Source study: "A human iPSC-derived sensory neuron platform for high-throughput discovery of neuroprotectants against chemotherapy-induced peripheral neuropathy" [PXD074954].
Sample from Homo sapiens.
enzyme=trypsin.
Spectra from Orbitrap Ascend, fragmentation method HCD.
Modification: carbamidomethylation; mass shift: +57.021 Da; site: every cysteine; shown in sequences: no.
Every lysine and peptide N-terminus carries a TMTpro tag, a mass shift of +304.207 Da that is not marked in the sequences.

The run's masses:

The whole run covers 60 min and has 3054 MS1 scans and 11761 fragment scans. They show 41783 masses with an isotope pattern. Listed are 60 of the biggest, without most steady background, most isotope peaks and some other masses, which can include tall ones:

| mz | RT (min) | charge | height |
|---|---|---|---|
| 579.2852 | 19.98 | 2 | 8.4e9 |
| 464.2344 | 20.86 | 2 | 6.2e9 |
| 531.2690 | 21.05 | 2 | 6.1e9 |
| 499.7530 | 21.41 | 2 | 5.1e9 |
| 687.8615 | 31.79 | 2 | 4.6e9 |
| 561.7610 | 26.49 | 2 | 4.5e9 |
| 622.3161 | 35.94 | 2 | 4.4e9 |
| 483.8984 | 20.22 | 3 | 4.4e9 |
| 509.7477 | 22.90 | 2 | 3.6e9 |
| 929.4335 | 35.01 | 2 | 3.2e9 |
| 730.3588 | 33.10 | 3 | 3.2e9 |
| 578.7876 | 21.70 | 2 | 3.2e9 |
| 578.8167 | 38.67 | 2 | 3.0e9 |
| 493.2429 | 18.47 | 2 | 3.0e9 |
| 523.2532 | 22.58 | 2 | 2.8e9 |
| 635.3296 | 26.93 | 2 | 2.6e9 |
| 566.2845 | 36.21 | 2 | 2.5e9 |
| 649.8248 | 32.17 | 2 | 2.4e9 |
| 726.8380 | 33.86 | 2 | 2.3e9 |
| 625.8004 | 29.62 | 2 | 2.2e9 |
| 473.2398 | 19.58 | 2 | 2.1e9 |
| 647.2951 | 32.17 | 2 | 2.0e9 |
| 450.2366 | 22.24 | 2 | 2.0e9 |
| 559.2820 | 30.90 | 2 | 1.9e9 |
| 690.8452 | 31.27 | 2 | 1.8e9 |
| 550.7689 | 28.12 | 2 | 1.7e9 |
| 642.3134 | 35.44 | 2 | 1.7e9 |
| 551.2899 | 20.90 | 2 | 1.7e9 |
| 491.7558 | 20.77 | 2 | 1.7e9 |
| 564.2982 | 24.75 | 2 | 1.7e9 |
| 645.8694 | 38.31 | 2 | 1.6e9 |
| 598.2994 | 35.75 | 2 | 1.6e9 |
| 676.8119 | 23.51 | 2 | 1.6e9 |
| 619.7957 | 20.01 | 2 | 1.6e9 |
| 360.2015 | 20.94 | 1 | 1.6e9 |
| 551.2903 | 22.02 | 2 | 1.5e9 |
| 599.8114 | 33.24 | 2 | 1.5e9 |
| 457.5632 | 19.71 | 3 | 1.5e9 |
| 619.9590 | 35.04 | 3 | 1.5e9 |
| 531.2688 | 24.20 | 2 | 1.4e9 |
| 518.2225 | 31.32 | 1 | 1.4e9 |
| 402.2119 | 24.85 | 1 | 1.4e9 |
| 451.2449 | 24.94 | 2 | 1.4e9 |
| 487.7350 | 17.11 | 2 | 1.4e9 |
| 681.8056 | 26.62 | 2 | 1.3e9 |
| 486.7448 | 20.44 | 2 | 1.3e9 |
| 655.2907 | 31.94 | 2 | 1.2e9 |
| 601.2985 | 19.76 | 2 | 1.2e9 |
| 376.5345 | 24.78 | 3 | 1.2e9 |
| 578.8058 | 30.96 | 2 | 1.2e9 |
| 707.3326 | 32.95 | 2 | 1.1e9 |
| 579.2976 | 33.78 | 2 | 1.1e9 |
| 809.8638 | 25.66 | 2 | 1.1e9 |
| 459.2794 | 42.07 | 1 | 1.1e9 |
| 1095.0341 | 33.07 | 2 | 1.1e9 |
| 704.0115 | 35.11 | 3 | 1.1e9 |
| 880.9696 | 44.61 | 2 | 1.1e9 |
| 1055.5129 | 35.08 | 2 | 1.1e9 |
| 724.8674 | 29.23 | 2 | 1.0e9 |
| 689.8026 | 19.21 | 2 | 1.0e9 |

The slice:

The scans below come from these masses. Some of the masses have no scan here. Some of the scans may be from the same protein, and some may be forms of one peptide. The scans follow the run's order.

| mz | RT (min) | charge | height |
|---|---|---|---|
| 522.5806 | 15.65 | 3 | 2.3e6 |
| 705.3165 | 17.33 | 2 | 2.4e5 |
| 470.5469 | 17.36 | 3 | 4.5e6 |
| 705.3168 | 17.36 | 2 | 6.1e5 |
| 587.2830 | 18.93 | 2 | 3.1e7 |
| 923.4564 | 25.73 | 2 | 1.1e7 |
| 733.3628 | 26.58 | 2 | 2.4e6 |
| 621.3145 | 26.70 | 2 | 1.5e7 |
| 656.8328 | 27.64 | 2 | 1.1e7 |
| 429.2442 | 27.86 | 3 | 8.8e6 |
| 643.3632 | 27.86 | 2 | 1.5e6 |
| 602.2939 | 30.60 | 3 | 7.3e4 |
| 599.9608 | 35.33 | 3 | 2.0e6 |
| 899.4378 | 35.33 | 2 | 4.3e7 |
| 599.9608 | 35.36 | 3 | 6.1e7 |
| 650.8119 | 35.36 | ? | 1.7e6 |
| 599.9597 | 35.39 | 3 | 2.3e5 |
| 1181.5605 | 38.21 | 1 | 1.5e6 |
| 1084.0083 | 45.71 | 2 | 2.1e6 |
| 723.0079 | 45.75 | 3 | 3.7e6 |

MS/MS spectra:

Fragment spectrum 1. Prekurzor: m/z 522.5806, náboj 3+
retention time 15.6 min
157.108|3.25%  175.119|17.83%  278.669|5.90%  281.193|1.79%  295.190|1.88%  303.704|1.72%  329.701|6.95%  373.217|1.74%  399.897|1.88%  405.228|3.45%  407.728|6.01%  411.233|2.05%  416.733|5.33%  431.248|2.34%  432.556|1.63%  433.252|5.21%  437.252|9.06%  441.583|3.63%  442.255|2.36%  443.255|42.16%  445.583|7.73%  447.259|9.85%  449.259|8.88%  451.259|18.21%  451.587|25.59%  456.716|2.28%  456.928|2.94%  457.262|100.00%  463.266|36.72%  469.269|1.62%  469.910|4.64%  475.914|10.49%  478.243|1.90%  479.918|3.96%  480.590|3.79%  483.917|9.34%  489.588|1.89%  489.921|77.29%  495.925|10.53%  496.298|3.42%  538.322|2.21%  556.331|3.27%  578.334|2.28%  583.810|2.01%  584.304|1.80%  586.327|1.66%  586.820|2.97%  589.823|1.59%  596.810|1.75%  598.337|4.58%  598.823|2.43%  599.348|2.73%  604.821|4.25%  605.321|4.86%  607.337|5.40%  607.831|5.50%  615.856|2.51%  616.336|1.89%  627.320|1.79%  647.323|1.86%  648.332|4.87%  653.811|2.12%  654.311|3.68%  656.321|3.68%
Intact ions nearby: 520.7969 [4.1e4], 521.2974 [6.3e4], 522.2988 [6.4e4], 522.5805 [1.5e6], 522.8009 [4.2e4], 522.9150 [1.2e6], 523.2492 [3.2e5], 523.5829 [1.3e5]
What each peak is: 175.119 is y1; 556.331 is y4; 278.669 is y4^2+; 295.190 is b3^2+; 157.108 is y1-18; 442.255 is y3-17; 538.322 is y4-18; 329.701 is b4-98^2+; 373.217 is b5-98^2+; 456.716 is b6-98^2+; 647.323 is b9-98^2+; 489.921 is p-98^3+
Match: RGAS[Phospho]SS[Phospho]PQRR
Est. probability: 0.80
Alternative assignments: RGASS[Phospho]S[Phospho]PQRR, 0.10

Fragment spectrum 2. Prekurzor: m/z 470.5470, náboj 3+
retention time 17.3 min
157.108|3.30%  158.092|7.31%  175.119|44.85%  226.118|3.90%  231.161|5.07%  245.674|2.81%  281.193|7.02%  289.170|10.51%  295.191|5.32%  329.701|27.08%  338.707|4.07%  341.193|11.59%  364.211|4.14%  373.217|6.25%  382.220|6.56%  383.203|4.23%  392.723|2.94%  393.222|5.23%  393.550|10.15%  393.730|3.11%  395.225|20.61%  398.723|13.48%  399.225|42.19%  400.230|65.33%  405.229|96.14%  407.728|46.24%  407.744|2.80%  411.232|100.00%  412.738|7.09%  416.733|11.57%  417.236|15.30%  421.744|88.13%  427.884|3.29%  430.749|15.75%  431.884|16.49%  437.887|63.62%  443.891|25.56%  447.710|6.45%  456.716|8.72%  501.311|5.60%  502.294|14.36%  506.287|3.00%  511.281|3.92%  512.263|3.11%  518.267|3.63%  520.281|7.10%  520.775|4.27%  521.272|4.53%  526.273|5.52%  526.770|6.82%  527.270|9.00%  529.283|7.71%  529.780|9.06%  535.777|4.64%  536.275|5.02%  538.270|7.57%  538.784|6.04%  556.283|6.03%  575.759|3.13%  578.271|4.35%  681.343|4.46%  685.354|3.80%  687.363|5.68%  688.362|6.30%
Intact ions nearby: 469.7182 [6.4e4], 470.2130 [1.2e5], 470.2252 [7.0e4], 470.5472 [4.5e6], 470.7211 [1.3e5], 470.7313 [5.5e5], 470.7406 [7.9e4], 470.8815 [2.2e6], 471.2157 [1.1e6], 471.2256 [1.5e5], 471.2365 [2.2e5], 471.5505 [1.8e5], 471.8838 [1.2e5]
What each peak is: 175.119 is y1; 400.230 is y3; 231.161 is b1^2+; 295.191 is b3^2+; 157.108 is y1-18; 158.092 is y1-17; 382.220 is y3-18; 383.203 is y3-17; 556.283 is y5-98; 501.311 is b2-17; 329.701 is b4-98^2+; 373.217 is b5-98^2+; 456.716 is b6-98^2+; 437.887 is p-98^3+
Match: RGAS[Phospho]SS[Phospho]PQR
Est. probability: 0.95

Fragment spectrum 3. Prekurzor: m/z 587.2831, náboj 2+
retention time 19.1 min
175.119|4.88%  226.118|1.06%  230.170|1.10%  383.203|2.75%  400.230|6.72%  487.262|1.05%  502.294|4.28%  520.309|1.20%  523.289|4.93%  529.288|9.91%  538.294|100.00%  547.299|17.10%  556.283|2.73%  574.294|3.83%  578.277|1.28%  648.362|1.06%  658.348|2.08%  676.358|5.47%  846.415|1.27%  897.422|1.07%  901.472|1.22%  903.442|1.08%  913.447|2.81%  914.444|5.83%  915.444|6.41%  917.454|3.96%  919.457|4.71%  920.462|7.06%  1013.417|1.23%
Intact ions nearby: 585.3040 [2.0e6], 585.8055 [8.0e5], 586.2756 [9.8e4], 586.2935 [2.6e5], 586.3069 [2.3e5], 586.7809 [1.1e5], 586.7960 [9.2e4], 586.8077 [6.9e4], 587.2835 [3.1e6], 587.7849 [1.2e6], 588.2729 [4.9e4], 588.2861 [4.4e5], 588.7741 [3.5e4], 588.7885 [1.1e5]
What each peak is: 175.119 is y1; 400.230 is y3; 487.262 is y4; 574.294 is y5; 383.203 is y3-17; 556.283 is y5-18; 502.294 is b3-98; 676.358 is b5-98; 901.472 is b7-98; 538.294 is p-98^2+; 578.277 is p-18^2+; 226.118 is int(PQ)
Match: GAS[Phospho]SSPQR
Est. probability: 0.75
Alternative assignments: GASS[Phospho]SPQR, 0.15

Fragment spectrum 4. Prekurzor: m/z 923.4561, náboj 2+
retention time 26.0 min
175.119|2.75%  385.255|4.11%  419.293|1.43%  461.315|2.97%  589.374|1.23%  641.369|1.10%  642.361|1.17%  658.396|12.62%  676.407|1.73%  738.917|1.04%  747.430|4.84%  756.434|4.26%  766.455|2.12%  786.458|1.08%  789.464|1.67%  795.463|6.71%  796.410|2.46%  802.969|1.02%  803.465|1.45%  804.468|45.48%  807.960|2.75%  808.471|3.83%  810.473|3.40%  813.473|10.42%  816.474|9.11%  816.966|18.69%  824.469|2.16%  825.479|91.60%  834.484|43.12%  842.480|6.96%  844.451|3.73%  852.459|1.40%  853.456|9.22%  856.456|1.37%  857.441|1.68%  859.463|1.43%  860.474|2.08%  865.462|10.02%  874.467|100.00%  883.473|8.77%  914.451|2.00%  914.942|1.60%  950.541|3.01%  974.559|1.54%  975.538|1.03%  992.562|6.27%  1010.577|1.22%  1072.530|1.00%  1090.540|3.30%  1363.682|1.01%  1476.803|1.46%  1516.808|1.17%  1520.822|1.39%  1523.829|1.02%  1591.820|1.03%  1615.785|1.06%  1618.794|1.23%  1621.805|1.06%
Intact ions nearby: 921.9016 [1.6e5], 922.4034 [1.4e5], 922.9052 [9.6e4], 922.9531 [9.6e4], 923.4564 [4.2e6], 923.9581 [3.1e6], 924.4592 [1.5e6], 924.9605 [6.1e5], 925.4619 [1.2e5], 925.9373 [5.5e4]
What each peak is: 175.119 is y1; 385.255 is y3; 1090.540 is y9; 461.315 is b1; 589.374 is b2; 808.471 is y7-98; 992.562 is y9-98; 1072.530 is y9-18; 658.396 is b3-98; 842.480 is b5-98; 1363.682 is b9-98; 874.467 is p-98^2+; 914.451 is p-18^2+; 914.942 is p-17^2+
Match: RQS[Phospho]PSPS[Phospho]TRPIR
Est. probability: 0.45
Alternative assignments: RQS[Phospho]PSPST[Phospho]RPIR, 0.20; RQSPS[Phospho]PS[Phospho]TRPIR, 0.20; RQSPS[Phospho]PST[Phospho]RPIR, 0.10

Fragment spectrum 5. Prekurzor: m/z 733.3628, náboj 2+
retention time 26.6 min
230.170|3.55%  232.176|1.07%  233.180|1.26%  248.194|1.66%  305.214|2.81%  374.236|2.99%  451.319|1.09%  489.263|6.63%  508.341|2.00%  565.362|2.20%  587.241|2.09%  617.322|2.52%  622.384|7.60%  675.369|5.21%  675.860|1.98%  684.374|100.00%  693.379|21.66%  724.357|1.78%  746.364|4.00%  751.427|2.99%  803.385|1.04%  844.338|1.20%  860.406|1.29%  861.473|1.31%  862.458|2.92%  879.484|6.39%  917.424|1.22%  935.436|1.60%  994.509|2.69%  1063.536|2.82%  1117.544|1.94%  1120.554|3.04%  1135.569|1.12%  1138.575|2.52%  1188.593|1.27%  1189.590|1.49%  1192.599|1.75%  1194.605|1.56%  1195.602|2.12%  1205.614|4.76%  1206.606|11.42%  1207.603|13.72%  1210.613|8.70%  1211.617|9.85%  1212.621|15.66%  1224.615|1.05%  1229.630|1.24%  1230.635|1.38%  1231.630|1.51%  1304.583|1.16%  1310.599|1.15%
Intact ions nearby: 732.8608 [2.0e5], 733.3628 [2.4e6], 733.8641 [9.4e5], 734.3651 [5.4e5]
What each peak is: 451.319 is y1; 508.341 is y2; 565.362 is y3; 622.384 is y4; 751.427 is y5; 879.484 is y6; 994.509 is y7; 587.241 is b2; 844.338 is b4; 861.473 is y6-18; 862.458 is y6-17; 489.263 is b2-98; 617.322 is b3-98; 746.364 is b4-98; 803.385 is b5-98; 860.406 is b6-98; 917.424 is b7-98; 684.374 is p-98^2+; 724.357 is p-18^2+; 305.214 is intact tag
Match: S[Phospho]DQEGGGK
Est. probability: 0.99

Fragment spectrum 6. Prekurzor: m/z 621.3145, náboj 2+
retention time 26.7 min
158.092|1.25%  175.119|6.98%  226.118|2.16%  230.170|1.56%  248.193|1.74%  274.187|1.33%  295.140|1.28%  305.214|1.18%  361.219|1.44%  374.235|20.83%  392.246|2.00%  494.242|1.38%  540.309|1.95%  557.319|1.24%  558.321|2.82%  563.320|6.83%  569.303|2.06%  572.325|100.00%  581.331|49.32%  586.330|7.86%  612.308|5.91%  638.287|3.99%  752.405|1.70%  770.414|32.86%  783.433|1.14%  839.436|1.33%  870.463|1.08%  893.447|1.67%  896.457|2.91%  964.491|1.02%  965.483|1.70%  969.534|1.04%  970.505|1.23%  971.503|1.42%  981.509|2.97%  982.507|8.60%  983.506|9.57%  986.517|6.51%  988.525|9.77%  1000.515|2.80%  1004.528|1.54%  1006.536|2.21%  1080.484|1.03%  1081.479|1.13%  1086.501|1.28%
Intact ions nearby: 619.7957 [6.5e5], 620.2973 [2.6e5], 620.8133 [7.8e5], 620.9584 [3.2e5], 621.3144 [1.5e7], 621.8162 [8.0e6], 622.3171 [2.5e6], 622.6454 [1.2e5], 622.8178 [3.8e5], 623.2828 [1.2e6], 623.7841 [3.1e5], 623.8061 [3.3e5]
What each peak is: 175.119 is y1; 274.187 is y2; 361.219 is y3; 586.330 is y5; 770.414 is y7; 158.092 is y1-17; 569.303 is y5-17; 752.405 is y7-18; 558.321 is b3-98; 638.287 is b3-18; 783.433 is b5-98; 870.463 is b6-98; 969.534 is b7-98; 572.325 is p-98^2+; 612.308 is p-18^2+; 226.118 is int(PQ); 305.214 is intact tag
Match: S[Phospho]PSPQSVR
Est. probability: 0.98

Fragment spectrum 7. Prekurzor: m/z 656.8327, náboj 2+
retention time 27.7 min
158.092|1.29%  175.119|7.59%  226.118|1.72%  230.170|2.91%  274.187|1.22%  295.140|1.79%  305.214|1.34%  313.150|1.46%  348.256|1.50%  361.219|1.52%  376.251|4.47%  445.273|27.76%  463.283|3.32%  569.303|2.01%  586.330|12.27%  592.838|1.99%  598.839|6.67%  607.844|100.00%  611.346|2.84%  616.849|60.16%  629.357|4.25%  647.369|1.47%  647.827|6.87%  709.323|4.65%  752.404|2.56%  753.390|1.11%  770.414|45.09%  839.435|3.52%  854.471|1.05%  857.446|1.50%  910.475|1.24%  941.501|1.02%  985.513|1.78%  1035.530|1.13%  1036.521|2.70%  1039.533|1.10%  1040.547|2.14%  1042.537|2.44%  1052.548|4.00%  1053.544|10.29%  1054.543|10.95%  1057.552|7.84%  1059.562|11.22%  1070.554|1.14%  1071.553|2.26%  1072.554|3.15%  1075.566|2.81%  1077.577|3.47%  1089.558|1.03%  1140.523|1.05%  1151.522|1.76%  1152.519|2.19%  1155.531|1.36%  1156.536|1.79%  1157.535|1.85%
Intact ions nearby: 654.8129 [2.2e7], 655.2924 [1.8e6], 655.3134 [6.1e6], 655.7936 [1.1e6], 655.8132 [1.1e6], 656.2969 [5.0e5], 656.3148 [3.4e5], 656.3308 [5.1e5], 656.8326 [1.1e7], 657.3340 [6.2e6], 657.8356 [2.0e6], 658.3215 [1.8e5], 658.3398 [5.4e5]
Against scan 6, the neutral mass is about 71.04 Da heavier. The peaks in common include that scan's y1, y2, y3, y5 and y7.
What each peak is: 175.119 is y1; 274.187 is y2; 361.219 is y3; 586.330 is y5; 770.414 is y7; 376.251 is b1; 158.092 is y1-17; 569.303 is y5-17; 752.404 is y7-18; 753.390 is y7-17; 839.435 is y8-98; 445.273 is b2-98; 629.357 is b4-98; 709.323 is b4-18; 854.471 is b6-98; 941.501 is b7-98; 348.256 is a1; 607.844 is p-98^2+; 647.827 is p-18^2+; 226.118 is int(PQ); 295.140 is int(SPQ-18); 313.150 is int(SPQ); 305.214 is intact tag
Match: AS[Phospho]PSPQSVR
Est. probability: 0.99

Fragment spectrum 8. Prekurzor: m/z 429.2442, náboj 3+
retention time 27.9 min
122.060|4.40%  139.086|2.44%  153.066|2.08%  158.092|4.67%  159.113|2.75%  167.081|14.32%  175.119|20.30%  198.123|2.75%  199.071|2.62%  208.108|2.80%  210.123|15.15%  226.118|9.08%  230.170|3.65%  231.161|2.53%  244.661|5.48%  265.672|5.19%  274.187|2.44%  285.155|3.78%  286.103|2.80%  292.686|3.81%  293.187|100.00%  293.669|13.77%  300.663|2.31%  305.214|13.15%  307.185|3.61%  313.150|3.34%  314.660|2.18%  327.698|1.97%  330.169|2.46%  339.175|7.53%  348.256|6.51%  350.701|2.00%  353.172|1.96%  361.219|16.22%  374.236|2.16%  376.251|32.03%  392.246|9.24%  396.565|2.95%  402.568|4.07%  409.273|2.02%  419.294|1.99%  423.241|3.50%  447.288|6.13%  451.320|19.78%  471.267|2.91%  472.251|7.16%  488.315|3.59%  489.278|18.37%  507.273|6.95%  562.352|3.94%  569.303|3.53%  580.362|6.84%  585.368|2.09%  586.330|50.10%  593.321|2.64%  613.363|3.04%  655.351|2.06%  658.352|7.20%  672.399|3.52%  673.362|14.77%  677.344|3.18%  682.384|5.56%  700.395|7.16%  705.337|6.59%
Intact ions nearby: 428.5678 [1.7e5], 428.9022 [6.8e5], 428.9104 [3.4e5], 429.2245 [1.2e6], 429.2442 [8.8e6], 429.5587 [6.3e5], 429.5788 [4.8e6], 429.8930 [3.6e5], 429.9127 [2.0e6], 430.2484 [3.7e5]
Against scan 7, this peptide measures about 26.94 Da lighter. Recurring here: that scan's b1, y1, y2, y3 and y5.
What each peak is: 175.119 is y1; 274.187 is y2; 361.219 is y3; 489.278 is y4; 586.330 is y5; 293.669 is y5^2+; 673.362 is y6; 376.251 is b1; 447.288 is b2; 613.363 is b4; 700.395 is b5; 158.092 is y1-17; 471.267 is y4-18; 472.251 is y4-17; 569.303 is y5-17; 285.155 is y5-17^2+; 655.351 is y6-18; 682.384 is b5-18; 348.256 is a1; 419.294 is a2; 488.315 is a3; 585.368 is a4; 672.399 is a5; 423.241 is p-18^3+; 139.086 is int(S[Dehydrated]P-28); 167.081 is int(S[Dehydrated]P); 198.123 is int(PQ-28); 226.118 is int(PQ); 313.150 is int(SPQ); 305.214 is intact tag
Match: AAS[Dehydrated]PSPQSVR
Est. probability: 0.85

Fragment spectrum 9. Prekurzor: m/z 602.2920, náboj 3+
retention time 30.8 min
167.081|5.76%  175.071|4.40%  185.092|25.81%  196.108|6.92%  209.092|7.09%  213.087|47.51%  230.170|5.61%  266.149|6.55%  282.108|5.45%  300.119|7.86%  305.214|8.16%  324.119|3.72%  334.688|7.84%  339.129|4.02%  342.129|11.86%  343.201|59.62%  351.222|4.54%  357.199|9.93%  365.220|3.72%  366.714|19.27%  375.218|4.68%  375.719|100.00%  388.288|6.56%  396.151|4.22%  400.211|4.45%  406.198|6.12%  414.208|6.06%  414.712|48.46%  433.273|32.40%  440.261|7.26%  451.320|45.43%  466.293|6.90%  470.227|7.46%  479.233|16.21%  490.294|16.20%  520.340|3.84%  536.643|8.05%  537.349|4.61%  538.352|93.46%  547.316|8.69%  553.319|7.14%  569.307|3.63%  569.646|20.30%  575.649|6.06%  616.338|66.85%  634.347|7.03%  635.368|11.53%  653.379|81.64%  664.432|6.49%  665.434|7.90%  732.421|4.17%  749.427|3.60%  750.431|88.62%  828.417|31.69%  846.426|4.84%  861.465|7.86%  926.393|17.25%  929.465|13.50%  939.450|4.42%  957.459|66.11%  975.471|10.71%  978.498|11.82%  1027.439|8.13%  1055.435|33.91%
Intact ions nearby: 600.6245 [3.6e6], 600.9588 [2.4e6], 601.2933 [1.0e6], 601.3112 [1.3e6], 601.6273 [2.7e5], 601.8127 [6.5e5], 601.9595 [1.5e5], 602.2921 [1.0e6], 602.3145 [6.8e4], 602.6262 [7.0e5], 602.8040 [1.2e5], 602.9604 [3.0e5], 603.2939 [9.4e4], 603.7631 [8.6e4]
What each peak is: 451.320 is y1; 538.352 is y2; 653.379 is y3; 750.431 is y4; 375.719 is y4^2+; 433.273 is b1; 490.294 is b2; 547.316 is b3; 926.393 is b6; 1055.435 is b7; 520.340 is y2-18; 635.368 is y3-18; 732.421 is y4-18; 366.714 is y4-18^2+; 861.465 is y5-18; 616.338 is b4-98; 828.417 is b6-98; 957.459 is b7-98; 1027.439 is a7; 185.092 is int(PD-28); 213.087 is int(PD); 282.108 is int(PDS-18); 300.119 is int(PDS); 324.119 is int(PDE-18); 342.129 is int(PDE); 305.214 is intact tag
Match: QGGS[Phospho]PDEPDSK
Est. probability: 0.99

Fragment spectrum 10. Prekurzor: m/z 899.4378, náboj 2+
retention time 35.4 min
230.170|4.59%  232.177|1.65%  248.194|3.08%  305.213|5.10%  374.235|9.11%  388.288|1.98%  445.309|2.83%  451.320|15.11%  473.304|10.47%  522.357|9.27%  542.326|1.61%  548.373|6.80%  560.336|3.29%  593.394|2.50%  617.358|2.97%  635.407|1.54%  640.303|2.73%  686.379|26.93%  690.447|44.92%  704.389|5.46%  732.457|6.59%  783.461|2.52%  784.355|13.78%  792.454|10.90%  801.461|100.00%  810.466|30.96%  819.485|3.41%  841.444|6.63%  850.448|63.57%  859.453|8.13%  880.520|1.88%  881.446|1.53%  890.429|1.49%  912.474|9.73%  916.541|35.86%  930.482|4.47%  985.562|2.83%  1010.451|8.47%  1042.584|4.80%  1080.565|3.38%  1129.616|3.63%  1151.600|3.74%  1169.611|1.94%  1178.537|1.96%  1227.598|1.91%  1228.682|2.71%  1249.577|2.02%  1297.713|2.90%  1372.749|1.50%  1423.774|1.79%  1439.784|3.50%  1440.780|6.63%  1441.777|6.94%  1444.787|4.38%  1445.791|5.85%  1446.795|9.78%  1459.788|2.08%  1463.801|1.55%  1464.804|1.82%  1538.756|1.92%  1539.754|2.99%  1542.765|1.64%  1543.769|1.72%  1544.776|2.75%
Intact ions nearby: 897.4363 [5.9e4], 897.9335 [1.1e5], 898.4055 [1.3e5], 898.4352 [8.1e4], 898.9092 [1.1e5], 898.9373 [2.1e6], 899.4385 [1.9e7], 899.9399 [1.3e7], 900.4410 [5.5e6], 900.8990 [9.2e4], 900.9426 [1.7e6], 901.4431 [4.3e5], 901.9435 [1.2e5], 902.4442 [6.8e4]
What each peak is: 451.320 is y1; 522.357 is y2; 593.394 is y3; 690.447 is y4; 819.485 is y5; 916.541 is y6; 1227.598 is y9; 985.562 is y7-98; 1042.584 is y8-98; 1129.616 is y9-98; 1228.682 is y10-98; 473.304 is b2-98; 560.336 is b3-98; 640.303 is b3-18; 617.358 is b4-98; 784.355 is b5-98; 1010.451 is b7-98; 1178.537 is b9-98; 1249.577 is b10-98; 850.448 is p-98^2+; 890.429 is p-18^2+; 305.213 is intact tag
Match: S[Phospho]VSGS[Phospho]PEPAAK
Est. probability: 0.99

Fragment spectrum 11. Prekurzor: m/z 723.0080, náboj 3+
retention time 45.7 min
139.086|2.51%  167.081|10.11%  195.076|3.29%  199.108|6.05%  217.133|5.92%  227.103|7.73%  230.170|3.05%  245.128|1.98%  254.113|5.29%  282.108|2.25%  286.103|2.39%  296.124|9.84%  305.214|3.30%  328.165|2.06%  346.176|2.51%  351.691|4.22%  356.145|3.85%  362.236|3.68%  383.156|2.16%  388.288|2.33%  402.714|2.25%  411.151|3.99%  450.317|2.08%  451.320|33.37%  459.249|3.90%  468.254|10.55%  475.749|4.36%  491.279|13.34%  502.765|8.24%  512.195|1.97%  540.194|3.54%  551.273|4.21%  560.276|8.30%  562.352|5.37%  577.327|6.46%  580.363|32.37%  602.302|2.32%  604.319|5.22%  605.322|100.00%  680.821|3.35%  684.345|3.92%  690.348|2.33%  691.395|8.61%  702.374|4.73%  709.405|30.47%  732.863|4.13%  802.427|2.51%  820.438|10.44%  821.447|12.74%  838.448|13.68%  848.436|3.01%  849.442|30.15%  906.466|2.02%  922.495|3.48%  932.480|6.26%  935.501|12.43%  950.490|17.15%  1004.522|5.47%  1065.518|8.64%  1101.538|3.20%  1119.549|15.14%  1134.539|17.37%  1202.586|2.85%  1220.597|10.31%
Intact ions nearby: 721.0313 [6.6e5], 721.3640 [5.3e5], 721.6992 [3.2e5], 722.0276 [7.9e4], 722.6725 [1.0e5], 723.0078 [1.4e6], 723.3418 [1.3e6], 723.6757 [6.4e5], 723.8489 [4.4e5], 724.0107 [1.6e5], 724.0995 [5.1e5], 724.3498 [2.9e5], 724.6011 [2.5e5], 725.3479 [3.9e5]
What each peak is: 451.320 is y1; 580.363 is y2; 709.405 is y3; 838.448 is y4; 935.501 is y5; 468.254 is y5^2+; 362.236 is b1; 491.279 is b2; 605.322 is b3; 702.374 is b4; 849.442 is b5; 950.490 is b6; 1065.518 is b7; 562.352 is y2-18; 691.395 is y3-18; 820.438 is y4-18; 459.249 is y5-18^2+; 1004.522 is y6-98; 502.765 is y6-98^2+; 1119.549 is y7-98; 560.276 is y7-98^2+; 1220.597 is y8-98; 732.863 is y10-98^2+; 932.480 is b6-18; 1134.539 is b8-98; 577.327 is a3; 821.447 is a5; 922.495 is a6; 690.348 is p-98^3+; 199.108 is int(PE-28); 217.133 is int(PF-28); 227.103 is int(PE); 245.128 is int(PF); 328.165 is int(PFT-18); 346.176 is int(PFT); 356.145 is int(PEE); 305.214 is intact tag
Match: GENPFTDS[Phospho]PEEEK
Est. probability: 0.99

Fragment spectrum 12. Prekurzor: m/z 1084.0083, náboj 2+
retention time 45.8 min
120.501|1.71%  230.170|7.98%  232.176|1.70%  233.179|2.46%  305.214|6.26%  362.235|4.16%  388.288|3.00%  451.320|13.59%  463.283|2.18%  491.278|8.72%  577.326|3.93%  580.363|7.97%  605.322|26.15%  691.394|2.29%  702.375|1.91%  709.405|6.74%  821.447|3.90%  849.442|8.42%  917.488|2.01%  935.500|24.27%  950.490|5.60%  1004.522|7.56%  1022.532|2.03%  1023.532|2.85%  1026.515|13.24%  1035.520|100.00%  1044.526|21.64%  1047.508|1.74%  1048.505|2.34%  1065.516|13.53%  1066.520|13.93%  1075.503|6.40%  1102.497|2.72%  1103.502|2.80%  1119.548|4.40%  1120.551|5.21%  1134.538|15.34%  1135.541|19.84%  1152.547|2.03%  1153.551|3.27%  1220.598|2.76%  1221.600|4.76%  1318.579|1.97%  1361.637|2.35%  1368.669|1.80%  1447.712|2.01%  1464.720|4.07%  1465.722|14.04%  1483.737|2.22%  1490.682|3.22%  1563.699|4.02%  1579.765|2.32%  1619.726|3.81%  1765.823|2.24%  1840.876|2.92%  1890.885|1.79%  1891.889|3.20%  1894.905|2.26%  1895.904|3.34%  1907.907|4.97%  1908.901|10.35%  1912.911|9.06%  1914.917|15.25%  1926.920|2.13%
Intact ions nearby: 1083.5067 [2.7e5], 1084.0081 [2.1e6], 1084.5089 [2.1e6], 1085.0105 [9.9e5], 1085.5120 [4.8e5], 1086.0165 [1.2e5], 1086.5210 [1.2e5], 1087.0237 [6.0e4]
The same neutral mass as scan 11, in a different charge state and at about the same time. Shared peaks include scan 11's b4, b5, b6, b7, y1, y2, y3 and y5.
What each peak is: 451.320 is y1; 580.363 is y2; 709.405 is y3; 935.500 is y5; 1102.497 is y6; 1318.579 is y8; 362.235 is b1; 491.278 is b2; 605.322 is b3; 702.375 is b4; 849.442 is b5; 950.490 is b6; 1065.516 is b7; 691.394 is y3-18; 917.488 is y5-18; 1004.522 is y6-98; 1119.548 is y7-98; 1220.598 is y8-98; 1464.720 is y10-98; 1047.508 is b7-18; 1134.538 is b8-98; 463.283 is a2; 577.326 is a3; 821.447 is a5; 1075.503 is p-17^2+; 305.214 is intact tag; 1066.520 is b7 13C; 1103.502 is y6 13C; 1120.551 is y7-98 13C; 1135.541 is b8-98 13C
Match: GENPFTDS[Phospho]PEEEK
Est. probability: 0.99

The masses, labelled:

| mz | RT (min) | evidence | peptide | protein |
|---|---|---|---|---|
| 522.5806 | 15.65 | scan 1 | RGAS[Phospho]SS[Phospho]PQRR (site uncertain) | SRRM1 |
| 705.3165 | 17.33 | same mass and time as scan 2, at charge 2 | RGAS[Phospho]SS[Phospho]PQR | SRRM1 |
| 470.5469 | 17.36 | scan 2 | RGAS[Phospho]SS[Phospho]PQR | SRRM1 |
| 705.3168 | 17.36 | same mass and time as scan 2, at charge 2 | RGAS[Phospho]SS[Phospho]PQR | SRRM1 |
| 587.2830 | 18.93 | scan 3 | GAS[Phospho]SSPQR (site uncertain) | SRRM1 |
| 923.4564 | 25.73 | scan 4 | RQS[Phospho]PSPS[Phospho]TRPIR (site uncertain) | SRRM1 |
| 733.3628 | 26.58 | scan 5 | S[Phospho]DQEGGGK | SRRM1 |
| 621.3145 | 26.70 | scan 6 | S[Phospho]PSPQSVR | SRRM1 |
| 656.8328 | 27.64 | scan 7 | AS[Phospho]PSPQSVR | SRRM1 |
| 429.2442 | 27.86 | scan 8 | AAS[Dehydrated]PSPQSVR | SRRM1 |
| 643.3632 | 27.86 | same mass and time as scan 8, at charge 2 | AAS[Dehydrated]PSPQSVR | SRRM1 |
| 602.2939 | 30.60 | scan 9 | QGGS[Phospho]PDEPDSK | AKAP8L |
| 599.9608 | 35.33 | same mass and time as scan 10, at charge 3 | S[Phospho]VSGS[Phospho]PEPAAK | SRRM1 |
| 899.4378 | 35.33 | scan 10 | S[Phospho]VSGS[Phospho]PEPAAK | SRRM1 |
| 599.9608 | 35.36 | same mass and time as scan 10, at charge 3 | S[Phospho]VSGS[Phospho]PEPAAK | SRRM1 |
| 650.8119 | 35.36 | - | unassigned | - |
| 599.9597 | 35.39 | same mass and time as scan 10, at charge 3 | S[Phospho]VSGS[Phospho]PEPAAK | SRRM1 |
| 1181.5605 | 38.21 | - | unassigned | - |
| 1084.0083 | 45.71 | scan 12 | GENPFTDS[Phospho]PEEEK | AKAP8L |
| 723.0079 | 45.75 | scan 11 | GENPFTDS[Phospho]PEEEK | AKAP8L |

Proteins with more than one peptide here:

- Scans 1, 2, 3, 4, 5, 6, 7, 8 and 10: 9 peptides of Serine/arginine repetitive matrix protein 1 (SRRM1, Q8IYB3). These scans cover residues 702-722, 736-745, 752-762 and 802-809 of its 904 residues.
- Scans 9, 11 and 12: 2 peptides of A-kinase anchor protein 8-like (AKAP8L, Q9ULX6). These scans cover residues 280-290 and 545-557 of its 646 residues.